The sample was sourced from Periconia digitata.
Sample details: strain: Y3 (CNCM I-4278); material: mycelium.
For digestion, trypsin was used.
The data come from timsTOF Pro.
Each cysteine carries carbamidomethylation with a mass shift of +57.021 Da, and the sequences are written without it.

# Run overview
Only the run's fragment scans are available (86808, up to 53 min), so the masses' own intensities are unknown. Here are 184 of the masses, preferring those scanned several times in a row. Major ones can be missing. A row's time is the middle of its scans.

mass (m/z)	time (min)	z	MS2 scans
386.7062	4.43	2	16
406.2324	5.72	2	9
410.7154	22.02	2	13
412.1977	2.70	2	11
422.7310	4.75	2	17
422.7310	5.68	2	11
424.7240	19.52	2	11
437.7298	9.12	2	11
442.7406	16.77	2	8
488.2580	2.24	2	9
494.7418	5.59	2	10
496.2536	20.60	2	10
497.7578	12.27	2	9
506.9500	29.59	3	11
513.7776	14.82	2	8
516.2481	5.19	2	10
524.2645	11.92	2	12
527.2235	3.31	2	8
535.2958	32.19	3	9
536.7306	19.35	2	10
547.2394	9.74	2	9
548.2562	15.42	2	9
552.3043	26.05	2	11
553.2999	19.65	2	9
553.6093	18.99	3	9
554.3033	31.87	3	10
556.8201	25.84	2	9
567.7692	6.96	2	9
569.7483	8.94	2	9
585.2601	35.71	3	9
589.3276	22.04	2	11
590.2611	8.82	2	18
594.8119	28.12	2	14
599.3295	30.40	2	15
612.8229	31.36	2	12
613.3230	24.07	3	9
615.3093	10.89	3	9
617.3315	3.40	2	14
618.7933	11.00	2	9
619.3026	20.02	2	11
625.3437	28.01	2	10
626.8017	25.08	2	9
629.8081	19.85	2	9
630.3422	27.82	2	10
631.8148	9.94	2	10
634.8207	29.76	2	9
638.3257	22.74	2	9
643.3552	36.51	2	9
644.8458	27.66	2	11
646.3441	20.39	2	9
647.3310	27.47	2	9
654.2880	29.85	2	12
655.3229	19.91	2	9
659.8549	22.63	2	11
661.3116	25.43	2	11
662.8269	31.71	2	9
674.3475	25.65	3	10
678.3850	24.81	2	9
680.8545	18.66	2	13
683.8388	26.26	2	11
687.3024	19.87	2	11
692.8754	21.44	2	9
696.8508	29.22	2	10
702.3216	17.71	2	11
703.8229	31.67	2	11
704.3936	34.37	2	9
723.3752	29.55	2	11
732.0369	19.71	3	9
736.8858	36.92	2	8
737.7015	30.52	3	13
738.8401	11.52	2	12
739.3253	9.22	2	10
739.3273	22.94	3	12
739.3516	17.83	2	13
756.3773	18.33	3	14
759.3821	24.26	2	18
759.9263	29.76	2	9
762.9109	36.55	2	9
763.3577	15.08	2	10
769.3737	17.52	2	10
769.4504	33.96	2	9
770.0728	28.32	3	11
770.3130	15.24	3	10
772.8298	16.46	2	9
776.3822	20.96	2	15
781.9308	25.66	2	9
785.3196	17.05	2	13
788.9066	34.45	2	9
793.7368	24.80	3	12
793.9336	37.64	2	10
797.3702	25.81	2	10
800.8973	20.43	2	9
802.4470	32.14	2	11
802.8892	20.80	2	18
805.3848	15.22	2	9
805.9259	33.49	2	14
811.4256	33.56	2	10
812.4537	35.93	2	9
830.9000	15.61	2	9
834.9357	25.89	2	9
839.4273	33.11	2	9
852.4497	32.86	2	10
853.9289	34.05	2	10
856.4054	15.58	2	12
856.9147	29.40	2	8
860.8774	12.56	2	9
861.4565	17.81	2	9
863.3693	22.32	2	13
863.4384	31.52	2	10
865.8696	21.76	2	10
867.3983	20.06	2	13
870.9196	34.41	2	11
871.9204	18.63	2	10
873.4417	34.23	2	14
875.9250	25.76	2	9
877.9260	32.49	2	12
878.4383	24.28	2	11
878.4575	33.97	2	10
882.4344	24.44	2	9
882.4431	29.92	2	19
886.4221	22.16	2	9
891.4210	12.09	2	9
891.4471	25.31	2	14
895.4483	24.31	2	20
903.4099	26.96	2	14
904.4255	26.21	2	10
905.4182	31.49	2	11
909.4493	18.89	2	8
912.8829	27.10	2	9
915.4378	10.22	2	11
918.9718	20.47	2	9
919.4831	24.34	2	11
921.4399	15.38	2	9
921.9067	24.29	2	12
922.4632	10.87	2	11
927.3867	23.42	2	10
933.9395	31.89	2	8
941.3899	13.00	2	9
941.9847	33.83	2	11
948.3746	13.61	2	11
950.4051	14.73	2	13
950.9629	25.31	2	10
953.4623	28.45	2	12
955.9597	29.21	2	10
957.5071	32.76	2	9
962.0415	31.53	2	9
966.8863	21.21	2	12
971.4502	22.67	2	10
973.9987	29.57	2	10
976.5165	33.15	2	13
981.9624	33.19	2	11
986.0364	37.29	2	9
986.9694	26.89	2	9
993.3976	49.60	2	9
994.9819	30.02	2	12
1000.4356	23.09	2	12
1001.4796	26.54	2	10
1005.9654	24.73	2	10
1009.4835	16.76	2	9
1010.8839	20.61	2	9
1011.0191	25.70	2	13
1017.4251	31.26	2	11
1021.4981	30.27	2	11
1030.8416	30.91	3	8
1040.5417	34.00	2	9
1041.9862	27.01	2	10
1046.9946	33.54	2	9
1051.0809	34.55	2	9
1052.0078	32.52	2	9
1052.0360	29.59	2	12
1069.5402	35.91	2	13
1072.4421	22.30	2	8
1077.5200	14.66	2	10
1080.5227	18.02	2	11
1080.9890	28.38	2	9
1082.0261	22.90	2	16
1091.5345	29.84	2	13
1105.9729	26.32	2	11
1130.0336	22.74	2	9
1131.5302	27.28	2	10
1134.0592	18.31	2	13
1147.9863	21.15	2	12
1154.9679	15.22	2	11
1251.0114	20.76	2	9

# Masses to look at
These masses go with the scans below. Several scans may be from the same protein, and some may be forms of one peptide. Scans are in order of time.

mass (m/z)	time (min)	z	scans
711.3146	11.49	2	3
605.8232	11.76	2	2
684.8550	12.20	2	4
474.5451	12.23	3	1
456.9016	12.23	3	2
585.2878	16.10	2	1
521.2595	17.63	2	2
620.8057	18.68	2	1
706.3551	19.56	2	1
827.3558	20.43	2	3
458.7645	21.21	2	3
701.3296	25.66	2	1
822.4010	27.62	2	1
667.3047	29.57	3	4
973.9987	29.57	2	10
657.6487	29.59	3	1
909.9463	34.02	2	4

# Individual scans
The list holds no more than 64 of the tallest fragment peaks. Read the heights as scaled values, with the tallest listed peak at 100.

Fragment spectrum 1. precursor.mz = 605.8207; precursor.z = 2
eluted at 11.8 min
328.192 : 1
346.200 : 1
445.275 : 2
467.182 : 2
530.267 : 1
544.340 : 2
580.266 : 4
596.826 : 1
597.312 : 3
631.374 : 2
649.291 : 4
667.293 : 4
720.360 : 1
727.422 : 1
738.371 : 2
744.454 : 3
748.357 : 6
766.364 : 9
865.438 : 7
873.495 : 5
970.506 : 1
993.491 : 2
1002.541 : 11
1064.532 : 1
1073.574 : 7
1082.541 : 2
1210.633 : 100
Ions assigned:
346.200 y3
445.275 y4
544.340 y5
631.374 y6
744.454 y7
873.495 y8
1002.541 y9
1073.574 y10
467.182 b4
580.266 b5
667.293 b6
766.364 b7
865.438 b8
993.491 b9
1064.532 b10
328.192 y3-H2O
727.422 y7-NH3
649.291 b6-H2O
748.357 b7-H2O
738.371 a7
596.826 p-H2O(2+)
597.312 p-NH3(2+)
1210.633 p
Peptide candidates:
* HAEELSVVQAK (99%)
Source protein: Uncharacterized protein (PDIGIT_LOCUS7175, A0A9W4UFV2)

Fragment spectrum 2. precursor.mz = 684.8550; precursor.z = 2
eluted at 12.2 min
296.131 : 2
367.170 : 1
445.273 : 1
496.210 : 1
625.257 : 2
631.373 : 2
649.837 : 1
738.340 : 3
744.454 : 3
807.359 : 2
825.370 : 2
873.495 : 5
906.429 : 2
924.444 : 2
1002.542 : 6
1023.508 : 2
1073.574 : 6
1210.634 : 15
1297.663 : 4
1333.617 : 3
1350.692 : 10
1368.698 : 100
Against scan 1, this peptide measures about 158.07 Da heavier. Shared peaks include that scan's y4, y6, y7, y8, y9 and y10. Moved by the same mass: that scan's b4 to 625.257 (b6 here), b5 to 738.340 (b7 here), b6 to 825.370 (b8 here), b7 to 924.444 (b9 here), b8 to 1023.508 (b10 here).
Ions assigned:
445.273 y4
631.373 y6
744.454 y7
873.495 y8
1002.542 y9
1073.574 y10
1210.634 y11
1297.663 y12
296.131 b3
367.170 b4
496.210 b5
625.257 b6
738.340 b7
825.370 b8
924.444 b9
1023.508 b10
807.359 b8-H2O
906.429 b9-H2O
1368.698 p
Peptide candidates:
* ASHAEELSVVQAK (99%)
Source protein: Uncharacterized protein (PDIGIT_LOCUS7175, A0A9W4UFV2)

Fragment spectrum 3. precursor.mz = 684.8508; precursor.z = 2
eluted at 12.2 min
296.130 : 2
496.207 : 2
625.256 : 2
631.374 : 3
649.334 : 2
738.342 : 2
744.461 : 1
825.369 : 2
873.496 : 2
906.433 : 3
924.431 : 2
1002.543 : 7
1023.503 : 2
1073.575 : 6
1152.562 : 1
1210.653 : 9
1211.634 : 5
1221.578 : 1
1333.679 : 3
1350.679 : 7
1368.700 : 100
Same precursor as scan 2 and at about the same time. Recurring here: scan 2's b9, b10, y6, y7, y8, y9, y10 and y11.
Ions assigned:
631.374 y6
744.461 y7
873.496 y8
1002.543 y9
1073.575 y10
1210.653 y11
649.334 y12(2+)
296.130 b3
496.207 b5
625.256 b6
738.342 b7
825.369 b8
924.431 b9
1023.503 b10
906.433 b9-H2O
1368.700 p
Peptide candidates:
* ASHAEELSVVQAK (99%)
Source protein: Uncharacterized protein (PDIGIT_LOCUS7175, A0A9W4UFV2)

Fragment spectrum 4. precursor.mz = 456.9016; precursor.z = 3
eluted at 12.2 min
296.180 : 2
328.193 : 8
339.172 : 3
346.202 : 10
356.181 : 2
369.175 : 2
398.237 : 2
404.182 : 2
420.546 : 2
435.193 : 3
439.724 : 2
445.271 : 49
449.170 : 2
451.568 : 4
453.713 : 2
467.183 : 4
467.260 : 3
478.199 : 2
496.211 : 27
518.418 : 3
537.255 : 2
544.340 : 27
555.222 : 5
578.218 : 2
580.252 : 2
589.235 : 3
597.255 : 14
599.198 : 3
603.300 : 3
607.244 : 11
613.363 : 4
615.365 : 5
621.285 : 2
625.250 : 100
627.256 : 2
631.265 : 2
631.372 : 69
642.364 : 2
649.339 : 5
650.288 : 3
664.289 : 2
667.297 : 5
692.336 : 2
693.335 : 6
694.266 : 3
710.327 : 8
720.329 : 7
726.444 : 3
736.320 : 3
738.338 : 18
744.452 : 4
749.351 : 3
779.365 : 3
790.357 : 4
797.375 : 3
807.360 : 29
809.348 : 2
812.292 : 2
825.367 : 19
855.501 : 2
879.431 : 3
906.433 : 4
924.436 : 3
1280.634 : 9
The same neutral mass as scan 3, at another charge and at about the same time. The peaks in common include that scan's b5, b6, b7, b8, b9, y6, y7 and y12(2+).
Ions assigned:
346.202 y3
445.271 y4
544.340 y5
631.372 y6
744.452 y7
649.339 y12(2+)
496.211 b5
625.250 b6
738.338 b7
825.367 b8
924.436 b9
328.193 y3-H2O
613.363 y6-H2O
726.444 y7-H2O
855.501 y8-H2O
1280.634 y12-NH3
478.199 b5-H2O
607.244 b6-H2O
720.329 b7-H2O
807.360 b8-H2O
404.182 b8-H2O(2+)
906.433 b9-H2O
453.713 b9-H2O(2+)
603.300 b12-NH3(2+)
597.255 a6
797.375 a8
398.237 internal VVQA
467.183 internal HAEE
Peptide candidates:
* ASHAEELSVVQAK (99%)
Source protein: Uncharacterized protein (PDIGIT_LOCUS7175, A0A9W4UFV2)

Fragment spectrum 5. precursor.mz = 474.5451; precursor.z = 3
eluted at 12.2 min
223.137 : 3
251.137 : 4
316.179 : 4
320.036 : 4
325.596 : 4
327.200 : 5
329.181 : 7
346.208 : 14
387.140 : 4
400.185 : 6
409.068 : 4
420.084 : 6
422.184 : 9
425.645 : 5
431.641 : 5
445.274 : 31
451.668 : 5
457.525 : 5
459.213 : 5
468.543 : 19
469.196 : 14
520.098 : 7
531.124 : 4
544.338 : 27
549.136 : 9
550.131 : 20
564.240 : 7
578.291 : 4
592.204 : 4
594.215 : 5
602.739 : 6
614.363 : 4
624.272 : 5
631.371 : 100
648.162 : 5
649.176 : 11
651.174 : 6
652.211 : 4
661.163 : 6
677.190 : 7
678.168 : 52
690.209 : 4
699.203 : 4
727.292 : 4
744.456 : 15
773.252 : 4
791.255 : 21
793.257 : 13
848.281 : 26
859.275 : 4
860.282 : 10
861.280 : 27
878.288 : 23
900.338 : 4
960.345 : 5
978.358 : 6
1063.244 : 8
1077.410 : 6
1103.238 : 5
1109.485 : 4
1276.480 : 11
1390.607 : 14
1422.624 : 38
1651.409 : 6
Compared with scan 2, this peptide measures about 52.92 Da heavier. The peaks in common include scan 2's y4, y6 and y7. Shifted by that mass: scan 2's b5 to 549.136, b6 to 678.168, b7 to 791.255, b8 to 878.288.
Ions assigned:
346.208 y3
445.274 y4
544.338 y5
631.371 y6
744.456 y7
549.136 b5
678.168 b6
791.255 b7
878.288 b8
602.739 b11(2+)
329.181 y3-NH3
614.363 y6-NH3
1109.485 y10-NH3
531.124 b5-H2O
773.252 b7-H2O
860.282 b8-H2O
468.543 p-H2O(3+)
327.200 internal VVQ
520.098 internal HAE(+52.91)E
Peptide candidates:
* ASHAEELSVVQAK, carrying an iron(III) ion in place of three protons (+52.911 Da) at an undetermined site (90%)
Source protein: Uncharacterized protein (PDIGIT_LOCUS7175, A0A9W4UFV2)

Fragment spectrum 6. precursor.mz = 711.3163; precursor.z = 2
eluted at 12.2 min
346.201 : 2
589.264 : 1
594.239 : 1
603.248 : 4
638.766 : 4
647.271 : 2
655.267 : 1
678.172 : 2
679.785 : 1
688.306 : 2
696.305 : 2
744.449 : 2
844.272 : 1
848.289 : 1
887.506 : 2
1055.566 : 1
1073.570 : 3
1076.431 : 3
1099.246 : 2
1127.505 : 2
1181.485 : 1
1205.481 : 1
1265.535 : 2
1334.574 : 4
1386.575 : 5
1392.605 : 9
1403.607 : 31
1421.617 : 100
Ions assigned:
744.449 y7
678.172 b6
1076.431 b10
594.239 b11-NH3(2+)
1421.617 p
Peptide candidates:
* ASHAEELSVVQAK with an iron(III) ion in place of three protons (+52.911 Da) (unlocalised) (35%)
Source protein: Uncharacterized protein (PDIGIT_LOCUS7175, A0A9W4UFV2), if the peptide is right

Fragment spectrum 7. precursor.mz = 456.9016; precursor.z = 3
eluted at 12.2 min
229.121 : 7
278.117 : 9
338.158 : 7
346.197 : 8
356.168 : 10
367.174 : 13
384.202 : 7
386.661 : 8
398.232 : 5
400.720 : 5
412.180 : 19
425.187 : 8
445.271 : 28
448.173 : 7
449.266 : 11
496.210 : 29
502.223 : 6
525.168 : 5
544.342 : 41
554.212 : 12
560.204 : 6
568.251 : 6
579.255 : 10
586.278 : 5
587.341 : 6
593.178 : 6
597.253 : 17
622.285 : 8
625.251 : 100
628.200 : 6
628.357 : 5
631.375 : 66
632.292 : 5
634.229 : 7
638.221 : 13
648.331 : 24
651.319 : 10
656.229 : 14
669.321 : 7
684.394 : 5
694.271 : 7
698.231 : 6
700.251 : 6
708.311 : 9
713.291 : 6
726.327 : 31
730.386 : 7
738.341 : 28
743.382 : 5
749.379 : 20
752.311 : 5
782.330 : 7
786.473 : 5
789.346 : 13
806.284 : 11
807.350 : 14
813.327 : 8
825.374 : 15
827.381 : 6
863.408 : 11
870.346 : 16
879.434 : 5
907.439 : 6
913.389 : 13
The same precursor as scan 4 and at about the same time. Recurring here: scan 4's b5, b6, b7, b8, y4, y5 and y6.
Ions assigned:
445.271 y4
544.342 y5
631.375 y6
367.174 b4
496.210 b5
625.251 b6
738.341 b7
825.374 b8
807.350 b8-H2O
Peptide candidates:
* ASHAEELSVVQAK (99%)
Source protein: Uncharacterized protein (PDIGIT_LOCUS7175, A0A9W4UFV2)

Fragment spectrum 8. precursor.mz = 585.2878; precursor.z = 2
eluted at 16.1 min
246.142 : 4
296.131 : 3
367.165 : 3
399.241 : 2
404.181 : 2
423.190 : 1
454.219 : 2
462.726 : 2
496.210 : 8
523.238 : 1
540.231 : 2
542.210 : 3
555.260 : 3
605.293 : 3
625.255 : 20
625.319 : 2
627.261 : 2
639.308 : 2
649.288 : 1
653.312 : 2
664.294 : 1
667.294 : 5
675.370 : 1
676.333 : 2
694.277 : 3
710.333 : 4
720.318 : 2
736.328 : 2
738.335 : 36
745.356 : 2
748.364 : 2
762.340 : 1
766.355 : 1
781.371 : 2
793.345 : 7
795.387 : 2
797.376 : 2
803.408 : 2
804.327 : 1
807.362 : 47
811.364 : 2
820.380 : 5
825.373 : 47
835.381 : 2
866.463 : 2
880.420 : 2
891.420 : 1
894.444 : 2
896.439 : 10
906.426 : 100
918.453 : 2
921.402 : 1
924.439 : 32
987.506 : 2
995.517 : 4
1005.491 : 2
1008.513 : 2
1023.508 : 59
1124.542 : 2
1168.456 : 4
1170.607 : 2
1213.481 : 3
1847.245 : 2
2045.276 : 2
Against scan 4, this peptide measures about 199.12 Da lighter. Recurring here: that scan's b5, b6, b7, b8 and b9. Shifted by that mass: that scan's y4 to 246.142 (y2 here).
Ions assigned:
246.142 y2
803.408 y7
296.131 b3
367.165 b4
496.210 b5
625.255 b6
738.335 b7
825.373 b8
924.439 b9
462.726 b9(2+)
1023.508 b10
720.318 b7-H2O
807.362 b8-H2O
404.181 b8-H2O(2+)
906.426 b9-H2O
1005.491 b10-H2O
797.376 a8
896.439 a9
Peptide candidates:
* ASHAEELSVVQ (99%)
Source protein: Uncharacterized protein (PDIGIT_LOCUS7175, A0A9W4UFV2)

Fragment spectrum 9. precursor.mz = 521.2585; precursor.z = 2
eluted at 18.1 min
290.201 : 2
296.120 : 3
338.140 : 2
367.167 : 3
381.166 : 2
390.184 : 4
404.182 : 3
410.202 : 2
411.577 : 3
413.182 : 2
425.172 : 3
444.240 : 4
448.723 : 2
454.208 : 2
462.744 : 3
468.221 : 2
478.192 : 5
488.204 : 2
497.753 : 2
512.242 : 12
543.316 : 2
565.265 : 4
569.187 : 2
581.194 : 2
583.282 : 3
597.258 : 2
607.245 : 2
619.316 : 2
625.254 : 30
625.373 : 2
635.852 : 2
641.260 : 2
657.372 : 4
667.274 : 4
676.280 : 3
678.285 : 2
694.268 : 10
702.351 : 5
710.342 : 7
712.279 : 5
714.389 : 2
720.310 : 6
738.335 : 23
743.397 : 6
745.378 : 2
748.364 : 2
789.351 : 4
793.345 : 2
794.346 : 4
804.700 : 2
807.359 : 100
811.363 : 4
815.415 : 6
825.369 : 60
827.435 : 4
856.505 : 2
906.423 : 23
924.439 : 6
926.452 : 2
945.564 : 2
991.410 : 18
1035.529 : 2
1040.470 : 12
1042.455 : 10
Against scan 8, the neutral mass is about 128.06 Da lighter. Recurring here: that scan's b4, b6, b7, b8 and b9.
Ions assigned:
367.167 b4
625.254 b6
738.335 b7
825.369 b8
413.182 b8(2+)
924.439 b9
607.245 b6-H2O
807.359 b8-H2O
404.182 b8-H2O(2+)
906.423 b9-H2O
597.258 a6
710.342 a7
425.172 internal SHAE
Peptide candidates:
* ASHAEELSVV (98%)
Source protein: Uncharacterized protein (PDIGIT_LOCUS7175, A0A9W4UFV2)

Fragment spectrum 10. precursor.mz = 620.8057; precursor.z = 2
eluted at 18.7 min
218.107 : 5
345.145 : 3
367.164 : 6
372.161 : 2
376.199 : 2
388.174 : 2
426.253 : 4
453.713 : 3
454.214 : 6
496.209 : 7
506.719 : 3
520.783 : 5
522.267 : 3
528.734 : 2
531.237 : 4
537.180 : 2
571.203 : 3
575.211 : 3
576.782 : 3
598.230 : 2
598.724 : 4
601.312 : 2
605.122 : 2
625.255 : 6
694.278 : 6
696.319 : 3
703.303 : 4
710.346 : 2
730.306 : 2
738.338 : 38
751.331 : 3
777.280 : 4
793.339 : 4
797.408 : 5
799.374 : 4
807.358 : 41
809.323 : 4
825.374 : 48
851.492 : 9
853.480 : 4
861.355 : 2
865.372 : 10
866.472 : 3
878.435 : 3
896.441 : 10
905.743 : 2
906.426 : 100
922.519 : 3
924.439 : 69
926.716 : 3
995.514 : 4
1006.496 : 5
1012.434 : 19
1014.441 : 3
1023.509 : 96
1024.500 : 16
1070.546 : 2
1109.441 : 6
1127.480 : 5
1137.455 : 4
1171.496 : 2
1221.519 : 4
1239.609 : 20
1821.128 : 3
Compared with scan 8, the neutral mass is about 71.04 Da heavier. Shared peaks include that scan's b5, b6, b7, b8, b9 and b10.
Ions assigned:
496.209 b5
625.255 b6
738.338 b7
825.374 b8
924.439 b9
1023.509 b10
576.782 y11-NH3(2+)
807.358 b8-H2O
906.426 b9-H2O
453.713 b9-H2O(2+)
710.346 a7
896.441 a9
995.514 a10
Peptide candidates:
* ASHAEELSVVQA (99%)
Source protein: Uncharacterized protein (PDIGIT_LOCUS7175, A0A9W4UFV2)

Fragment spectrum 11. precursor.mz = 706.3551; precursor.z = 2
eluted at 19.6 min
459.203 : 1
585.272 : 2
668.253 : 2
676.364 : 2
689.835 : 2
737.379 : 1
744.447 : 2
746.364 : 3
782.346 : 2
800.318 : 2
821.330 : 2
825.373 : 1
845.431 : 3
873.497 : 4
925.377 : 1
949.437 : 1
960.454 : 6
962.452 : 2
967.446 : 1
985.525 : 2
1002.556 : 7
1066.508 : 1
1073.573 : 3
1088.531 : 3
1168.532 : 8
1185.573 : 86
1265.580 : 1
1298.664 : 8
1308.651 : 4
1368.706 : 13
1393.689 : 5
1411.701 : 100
Ions assigned: no assignments
Peptide candidates: no confident match

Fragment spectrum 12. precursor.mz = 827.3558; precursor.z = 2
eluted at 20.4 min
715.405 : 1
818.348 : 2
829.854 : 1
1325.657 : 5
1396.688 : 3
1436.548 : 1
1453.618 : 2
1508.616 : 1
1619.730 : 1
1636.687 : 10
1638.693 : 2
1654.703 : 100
Ions assigned:
715.405 y7
1436.548 b14
818.348 p-H2O(2+)
Peptide candidates:
* SNLDANAAELANAQAK plus an iron(III) ion in place of three protons (+52.911 Da), site not determined (40%)
Source protein: Uncharacterized protein (PDIGIT_LOCUS7175, A0A9W4UFV2), if the peptide is right

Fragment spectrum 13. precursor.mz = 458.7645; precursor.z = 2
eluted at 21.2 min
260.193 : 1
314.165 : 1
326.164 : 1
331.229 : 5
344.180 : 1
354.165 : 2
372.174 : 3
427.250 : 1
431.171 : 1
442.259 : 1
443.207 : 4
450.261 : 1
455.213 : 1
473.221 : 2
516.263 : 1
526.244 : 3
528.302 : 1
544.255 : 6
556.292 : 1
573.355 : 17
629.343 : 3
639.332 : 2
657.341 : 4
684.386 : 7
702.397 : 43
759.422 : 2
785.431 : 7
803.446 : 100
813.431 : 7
Ions assigned:
260.193 y2
331.229 y3
573.355 y5
702.397 y6
803.446 y7
344.180 b3
657.341 b6
442.259 y4-H2O
684.386 y6-H2O
785.431 y7-H2O
326.164 b3-H2O
639.332 b6-H2O
629.343 a6
450.261 p-NH3(2+)
354.165 internal ELE-H2O
372.174 internal ELE
427.250 internal LEAL
443.207 internal ELEA
473.221 internal TELE
Peptide candidates:
* ITELEALK (99%)
Source protein: Uncharacterized protein (PDIGIT_LOCUS7175, A0A9W4UFV2)

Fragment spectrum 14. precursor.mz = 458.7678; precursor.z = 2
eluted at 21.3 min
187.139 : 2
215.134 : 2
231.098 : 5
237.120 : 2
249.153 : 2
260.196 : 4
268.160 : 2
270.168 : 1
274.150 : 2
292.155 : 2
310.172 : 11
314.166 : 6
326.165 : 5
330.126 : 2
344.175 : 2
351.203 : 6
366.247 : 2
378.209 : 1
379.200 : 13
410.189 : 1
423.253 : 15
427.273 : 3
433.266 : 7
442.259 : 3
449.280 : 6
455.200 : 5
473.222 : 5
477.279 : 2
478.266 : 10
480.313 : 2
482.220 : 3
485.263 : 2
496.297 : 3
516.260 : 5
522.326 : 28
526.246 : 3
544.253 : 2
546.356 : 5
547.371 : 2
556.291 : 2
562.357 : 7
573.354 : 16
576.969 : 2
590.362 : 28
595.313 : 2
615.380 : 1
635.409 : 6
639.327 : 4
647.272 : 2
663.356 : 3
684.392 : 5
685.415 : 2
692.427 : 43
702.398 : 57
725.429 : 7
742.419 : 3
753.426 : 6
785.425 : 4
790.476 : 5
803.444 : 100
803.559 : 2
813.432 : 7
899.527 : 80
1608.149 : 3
The same precursor as scan 13 and at about the same time. Recurring here: scan 13's b3, y2, y5, y6 and y7.
Ions assigned:
260.196 y2
573.354 y5
702.398 y6
803.444 y7
215.134 b2
344.175 b3
442.259 y4-H2O
684.392 y6-H2O
785.425 y7-H2O
326.165 b3-H2O
639.327 b6-H2O
187.139 a2
314.166 internal LEA
473.222 internal TELE
Peptide candidates:
* ITELEALK (95%)
Source protein: Uncharacterized protein (PDIGIT_LOCUS7175, A0A9W4UFV2)

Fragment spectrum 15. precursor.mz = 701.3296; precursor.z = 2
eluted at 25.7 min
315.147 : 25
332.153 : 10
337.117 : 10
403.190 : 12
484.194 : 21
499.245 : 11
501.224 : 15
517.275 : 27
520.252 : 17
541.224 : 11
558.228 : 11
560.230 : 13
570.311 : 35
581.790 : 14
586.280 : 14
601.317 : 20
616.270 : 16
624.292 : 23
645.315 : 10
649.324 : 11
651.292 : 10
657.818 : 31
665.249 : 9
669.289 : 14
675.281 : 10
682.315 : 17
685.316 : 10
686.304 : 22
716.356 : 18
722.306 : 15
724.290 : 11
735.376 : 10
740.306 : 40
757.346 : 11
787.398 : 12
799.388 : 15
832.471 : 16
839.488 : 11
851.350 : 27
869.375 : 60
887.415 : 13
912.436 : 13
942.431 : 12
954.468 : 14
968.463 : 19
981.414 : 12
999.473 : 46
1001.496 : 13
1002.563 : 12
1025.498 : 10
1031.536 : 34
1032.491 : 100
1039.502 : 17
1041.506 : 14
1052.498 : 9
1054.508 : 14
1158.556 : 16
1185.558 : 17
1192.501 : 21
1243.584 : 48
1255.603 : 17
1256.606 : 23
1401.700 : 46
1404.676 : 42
Ions assigned:
332.153 y3
403.190 y4
645.315 y6
716.356 y7
787.398 y8
501.224 b5
686.304 b7
757.346 b8
999.473 b10
1255.603 b13
499.245 y5-NH3
954.468 y10-H2O
484.194 b5-NH3
669.289 b7-NH3
740.306 b8-NH3
869.375 b9-NH3
1052.498 b11-H2O
1256.606 b13 M+1
Peptide candidates:
* SNLDANAAELANAQ (99%)
Source protein: Uncharacterized protein (PDIGIT_LOCUS7175, A0A9W4UFV2)

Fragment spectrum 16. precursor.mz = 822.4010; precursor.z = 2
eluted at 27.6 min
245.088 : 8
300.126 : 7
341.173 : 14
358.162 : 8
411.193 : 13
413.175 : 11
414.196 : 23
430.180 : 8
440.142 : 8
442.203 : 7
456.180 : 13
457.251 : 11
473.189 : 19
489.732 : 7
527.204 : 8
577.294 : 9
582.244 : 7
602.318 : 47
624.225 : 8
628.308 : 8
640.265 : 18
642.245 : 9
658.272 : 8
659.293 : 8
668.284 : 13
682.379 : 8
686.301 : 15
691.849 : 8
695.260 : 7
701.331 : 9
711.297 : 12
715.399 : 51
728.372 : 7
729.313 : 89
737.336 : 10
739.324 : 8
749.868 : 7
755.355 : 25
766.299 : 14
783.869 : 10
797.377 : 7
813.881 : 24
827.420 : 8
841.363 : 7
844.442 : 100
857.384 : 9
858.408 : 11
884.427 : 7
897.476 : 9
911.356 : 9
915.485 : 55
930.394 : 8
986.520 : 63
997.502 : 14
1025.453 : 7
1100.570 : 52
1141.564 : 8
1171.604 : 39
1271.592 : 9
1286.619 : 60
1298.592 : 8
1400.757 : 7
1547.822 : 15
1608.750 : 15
Ions assigned:
602.318 y6
715.399 y7
844.442 y8
915.485 y9
986.520 y10
1100.570 y11
1171.604 y12
1286.619 y13
245.088 b2
473.189 b4
658.272 b6
729.313 b7
1298.592 b13
827.420 y8-NH3
897.476 y9-H2O
577.294 y12-H2O(2+)
691.849 y14-NH3(2+)
456.180 b4-NH3
527.204 b5-NH3
640.265 b6-H2O
711.297 b7-H2O
1025.453 b10-NH3
813.881 p-NH3(2+)
414.196 internal NLDA
Peptide candidates:
* (+43.01)-SNLDANAAELANAQAK (60%)
Source protein: Uncharacterized protein (PDIGIT_LOCUS7175, A0A9W4UFV2), if the peptide is right

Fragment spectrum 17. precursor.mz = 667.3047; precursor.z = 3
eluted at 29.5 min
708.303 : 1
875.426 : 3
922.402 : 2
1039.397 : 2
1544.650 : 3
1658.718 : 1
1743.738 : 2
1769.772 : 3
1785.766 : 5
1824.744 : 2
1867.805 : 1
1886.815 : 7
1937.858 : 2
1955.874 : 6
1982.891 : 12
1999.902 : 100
Ions assigned:
1785.766 y17
1886.815 y18
1999.902 p
Peptide candidates:
* ITELEGLQTSGADEITAAK, carrying an iron(III) ion in place of three protons (+52.911 Da) at an undetermined site (30%)
Source protein: Uncharacterized protein (PDIGIT_LOCUS7175, A0A9W4UFV2), if the peptide is right

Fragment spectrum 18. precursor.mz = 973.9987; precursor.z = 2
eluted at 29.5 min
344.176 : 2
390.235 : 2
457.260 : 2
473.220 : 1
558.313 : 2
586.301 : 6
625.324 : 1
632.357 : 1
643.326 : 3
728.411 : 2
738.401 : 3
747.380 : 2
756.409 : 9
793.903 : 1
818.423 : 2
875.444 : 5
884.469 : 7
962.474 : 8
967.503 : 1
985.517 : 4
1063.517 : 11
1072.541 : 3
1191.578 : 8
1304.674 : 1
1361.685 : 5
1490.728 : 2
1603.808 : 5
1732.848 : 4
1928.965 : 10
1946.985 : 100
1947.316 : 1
Ions assigned:
390.235 y4
632.357 y6
747.380 y7
818.423 y8
875.444 y9
962.474 y10
1063.517 y11
1191.578 y12
1304.674 y13
1361.685 y14
1490.728 y15
1603.808 y16
1732.848 y17
344.176 b3
457.260 b4
586.301 b5
643.326 b6
756.409 b7
884.469 b8
985.517 b9
1072.541 b10
473.220 y10-NH3(2+)
793.903 y16-NH3(2+)
625.324 b6-H2O
738.401 b7-H2O
967.503 b9-H2O
558.313 a5
728.411 a7
1946.985 p
Peptide candidates:
* ITELEGLQTSGADEITAAK (99%)
Source protein: Uncharacterized protein (PDIGIT_LOCUS7175, A0A9W4UFV2)

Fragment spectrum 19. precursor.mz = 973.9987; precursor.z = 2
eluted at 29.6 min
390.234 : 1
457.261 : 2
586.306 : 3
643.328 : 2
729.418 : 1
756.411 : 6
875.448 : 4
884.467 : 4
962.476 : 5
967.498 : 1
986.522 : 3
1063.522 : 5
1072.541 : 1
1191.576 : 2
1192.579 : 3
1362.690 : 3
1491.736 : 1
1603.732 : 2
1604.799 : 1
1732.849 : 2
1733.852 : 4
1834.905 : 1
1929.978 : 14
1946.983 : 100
The same precursor as scan 18 and at about the same time. Recurring here: scan 18's b8, b10, y4, y9, y10, y11, y12 and y17.
Ions assigned:
390.234 y4
875.448 y9
962.476 y10
1063.522 y11
1191.576 y12
1732.849 y17
457.261 b4
586.306 b5
643.328 b6
756.411 b7
884.467 b8
1072.541 b10
967.498 b9-H2O
1946.983 p
1192.579 y12 M+1
1733.852 y17 M+1
Peptide candidates:
* ITELEGLQTSGADEITAAK (99%)
Source protein: Uncharacterized protein (PDIGIT_LOCUS7175, A0A9W4UFV2)

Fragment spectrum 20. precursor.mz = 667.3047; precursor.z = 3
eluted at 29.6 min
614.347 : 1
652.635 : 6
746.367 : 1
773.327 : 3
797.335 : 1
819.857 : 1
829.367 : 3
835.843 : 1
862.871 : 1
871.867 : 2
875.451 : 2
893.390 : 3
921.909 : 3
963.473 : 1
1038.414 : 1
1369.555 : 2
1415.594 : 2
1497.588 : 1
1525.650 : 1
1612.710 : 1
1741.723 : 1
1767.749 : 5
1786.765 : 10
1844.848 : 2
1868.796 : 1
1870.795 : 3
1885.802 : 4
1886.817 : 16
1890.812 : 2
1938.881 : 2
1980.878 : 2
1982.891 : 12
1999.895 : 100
Ions assigned:
875.451 y9
893.390 y17(2+)
1886.817 y18
1497.588 b14
614.347 y6-H2O
1525.650 y15-H2O
819.857 y16-H2O(2+)
1767.749 y17-H2O
1868.796 y18-H2O
1999.895 p
Peptide candidates:
* ITELEGLQTSGADEITAAK with an iron(III) ion in place of three protons (+52.911 Da) (unlocalised) (40%)
Source protein: Uncharacterized protein (PDIGIT_LOCUS7175, A0A9W4UFV2), if the peptide is right

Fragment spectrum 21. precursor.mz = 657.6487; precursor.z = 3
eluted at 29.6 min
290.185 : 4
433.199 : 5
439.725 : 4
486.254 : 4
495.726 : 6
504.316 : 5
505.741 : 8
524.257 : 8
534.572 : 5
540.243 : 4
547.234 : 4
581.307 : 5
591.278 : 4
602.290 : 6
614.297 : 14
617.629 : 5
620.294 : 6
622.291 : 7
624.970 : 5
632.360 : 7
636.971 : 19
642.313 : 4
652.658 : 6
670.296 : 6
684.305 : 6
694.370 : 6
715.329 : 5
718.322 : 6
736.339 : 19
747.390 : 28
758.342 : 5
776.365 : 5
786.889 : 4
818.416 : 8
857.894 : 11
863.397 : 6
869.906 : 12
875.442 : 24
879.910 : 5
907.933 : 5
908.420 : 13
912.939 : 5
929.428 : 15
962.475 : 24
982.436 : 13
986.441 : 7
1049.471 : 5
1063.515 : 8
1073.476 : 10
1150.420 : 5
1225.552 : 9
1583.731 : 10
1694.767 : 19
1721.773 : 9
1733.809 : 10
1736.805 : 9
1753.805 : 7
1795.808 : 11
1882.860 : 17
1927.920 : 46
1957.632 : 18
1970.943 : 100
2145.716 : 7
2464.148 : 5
Ions assigned:
632.360 y6
747.390 y7
818.416 y8
875.442 y9
962.475 y10
1063.515 y11
929.428 y18(2+)
908.420 b8
1753.805 b17
869.906 y17-H2O(2+)
1736.805 b17-NH3
1970.943 p
Peptide candidates:
* ITELEGLQTSGADEITAAK with an aluminium ion in place of three protons (+23.958 Da); the site is not settled (40%)
Source protein: Uncharacterized protein (PDIGIT_LOCUS7175, A0A9W4UFV2), if the peptide is right

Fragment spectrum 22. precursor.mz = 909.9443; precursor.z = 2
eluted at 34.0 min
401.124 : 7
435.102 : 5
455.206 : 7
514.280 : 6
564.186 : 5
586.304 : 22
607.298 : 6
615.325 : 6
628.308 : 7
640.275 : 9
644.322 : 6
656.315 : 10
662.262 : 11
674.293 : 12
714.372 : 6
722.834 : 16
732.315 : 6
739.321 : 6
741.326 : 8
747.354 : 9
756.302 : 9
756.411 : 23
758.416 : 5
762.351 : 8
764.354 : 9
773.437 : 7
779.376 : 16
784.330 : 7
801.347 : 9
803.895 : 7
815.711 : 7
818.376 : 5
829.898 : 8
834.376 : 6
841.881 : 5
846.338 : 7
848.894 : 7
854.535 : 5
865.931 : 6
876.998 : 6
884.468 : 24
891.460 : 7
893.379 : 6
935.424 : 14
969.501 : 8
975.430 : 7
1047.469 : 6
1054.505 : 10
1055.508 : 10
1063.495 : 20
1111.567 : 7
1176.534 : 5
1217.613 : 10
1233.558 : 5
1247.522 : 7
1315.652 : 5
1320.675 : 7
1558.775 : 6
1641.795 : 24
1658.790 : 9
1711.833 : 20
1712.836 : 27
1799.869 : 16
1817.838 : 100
Compared with scan 18, the neutral mass is about 128.11 Da lighter. Recurring here: scan 18's b5, b7 and b8. Shifted by that mass: scan 18's y10 to 834.376 (y9 here), y11 to 935.424 (y10 here).
Ions assigned:
747.354 y8
834.376 y9
935.424 y10
1063.495 y11
586.304 b5
756.411 b7
884.468 b8
1315.652 b13
1658.790 b16
1055.508 b10-NH3
1111.567 b11-H2O
1641.795 b16-NH3
1711.833 b17-H2O
1712.836 b17-NH3
Peptide candidates:
* ITELEGLQTSGADEITAA (90%)
Source protein: Uncharacterized protein (PDIGIT_LOCUS7175, A0A9W4UFV2)

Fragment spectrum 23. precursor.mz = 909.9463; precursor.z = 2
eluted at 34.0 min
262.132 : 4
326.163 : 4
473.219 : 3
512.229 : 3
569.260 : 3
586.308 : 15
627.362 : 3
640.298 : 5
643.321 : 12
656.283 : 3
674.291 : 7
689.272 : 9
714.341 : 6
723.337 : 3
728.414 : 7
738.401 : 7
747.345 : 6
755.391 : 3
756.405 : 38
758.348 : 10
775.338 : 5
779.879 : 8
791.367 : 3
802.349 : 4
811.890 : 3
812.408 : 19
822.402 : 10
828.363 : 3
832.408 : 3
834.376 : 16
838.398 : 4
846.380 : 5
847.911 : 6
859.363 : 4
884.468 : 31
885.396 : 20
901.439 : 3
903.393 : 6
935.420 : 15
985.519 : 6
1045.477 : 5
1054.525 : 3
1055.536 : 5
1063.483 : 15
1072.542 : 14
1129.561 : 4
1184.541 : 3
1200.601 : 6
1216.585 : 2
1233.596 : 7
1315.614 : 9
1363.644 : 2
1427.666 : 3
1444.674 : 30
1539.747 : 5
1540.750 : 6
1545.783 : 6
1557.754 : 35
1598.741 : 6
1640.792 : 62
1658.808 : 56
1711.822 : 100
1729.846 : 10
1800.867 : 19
The same precursor as scan 22 and at about the same time. Recurring here: scan 22's b5, b7, b8, b16, y8, y9, y10 and y11.
Ions assigned:
747.345 y8
834.376 y9
935.420 y10
1063.483 y11
1233.596 y13
586.308 b5
643.321 b6
756.405 b7
884.468 b8
985.519 b9
1072.542 b10
1129.561 b11
1200.601 b12
1315.614 b13
1444.674 b14
1557.754 b15
1658.808 b16
1729.846 b17
1045.477 y11-H2O
1216.585 y13-NH3
326.163 b3-H2O
738.401 b7-H2O
1054.525 b10-H2O
1055.536 b10-NH3
1427.666 b14-NH3
1539.747 b15-H2O
1540.750 b15-NH3
1640.792 b16-H2O
1711.822 b17-H2O
728.414 a7
901.439 p-NH3(2+)
473.219 internal TELE
Peptide candidates:
* ITELEGLQTSGADEITAA (99%)
Source protein: Uncharacterized protein (PDIGIT_LOCUS7175, A0A9W4UFV2)

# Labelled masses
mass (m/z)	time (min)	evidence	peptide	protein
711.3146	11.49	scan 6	ASHAEELSVVQAK and an iron(III) ion in place of three protons (+52.911 Da), position not fixed by the fragments (only a guess)	Uncharacterized protein (A0A9W4UFV2), if the peptide is right
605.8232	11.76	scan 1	HAEELSVVQAK	Uncharacterized protein (A0A9W4UFV2)
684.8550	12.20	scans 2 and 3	ASHAEELSVVQAK	Uncharacterized protein (A0A9W4UFV2)
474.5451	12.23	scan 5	ASHAEELSVVQAK with an iron(III) ion in place of three protons (+52.911 Da) (unlocalised)	Uncharacterized protein (A0A9W4UFV2)
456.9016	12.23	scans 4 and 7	ASHAEELSVVQAK	Uncharacterized protein (A0A9W4UFV2)
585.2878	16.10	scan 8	ASHAEELSVVQ	Uncharacterized protein (A0A9W4UFV2)
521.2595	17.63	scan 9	ASHAEELSVV	Uncharacterized protein (A0A9W4UFV2)
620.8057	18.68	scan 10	ASHAEELSVVQA	Uncharacterized protein (A0A9W4UFV2)
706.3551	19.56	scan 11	not assigned	-
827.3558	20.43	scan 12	SNLDANAAELANAQAK with an iron(III) ion in place of three protons (+52.911 Da) (unlocalised) (only a guess)	Uncharacterized protein (A0A9W4UFV2), if the peptide is right
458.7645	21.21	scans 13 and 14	ITELEALK	Uncharacterized protein (A0A9W4UFV2)
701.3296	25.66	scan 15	SNLDANAAELANAQ	Uncharacterized protein (A0A9W4UFV2)
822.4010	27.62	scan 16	(+43.01)-SNLDANAAELANAQAK (uncertain)	Uncharacterized protein (A0A9W4UFV2), if the peptide is right
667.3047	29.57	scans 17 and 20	ITELEGLQTSGADEITAAK with an iron(III) ion in place of three protons (+52.911 Da) (unlocalised) (only a guess)	Uncharacterized protein (A0A9W4UFV2), if the peptide is right
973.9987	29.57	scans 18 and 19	ITELEGLQTSGADEITAAK	Uncharacterized protein (A0A9W4UFV2)
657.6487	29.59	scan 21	ITELEGLQTSGADEITAAK with an aluminium ion in place of three protons (+23.958 Da) (unlocalised) (only a guess)	Uncharacterized protein (A0A9W4UFV2), if the peptide is right
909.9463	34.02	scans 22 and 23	ITELEGLQTSGADEITAA	Uncharacterized protein (A0A9W4UFV2)

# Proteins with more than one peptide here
- Scans 1, 2, 3, 4, 5, 7, 8, 9, 10, 13, 14, 15, 18, 19, 22 and 23: 9 peptides of Uncharacterized protein (PDIGIT_LOCUS7175, A0A9W4UFV2). These scans cover residues 544-557 and 560-599 of its 1320 residues. Scans 6, 12, 16, 17, 20 and 21 may belong here too.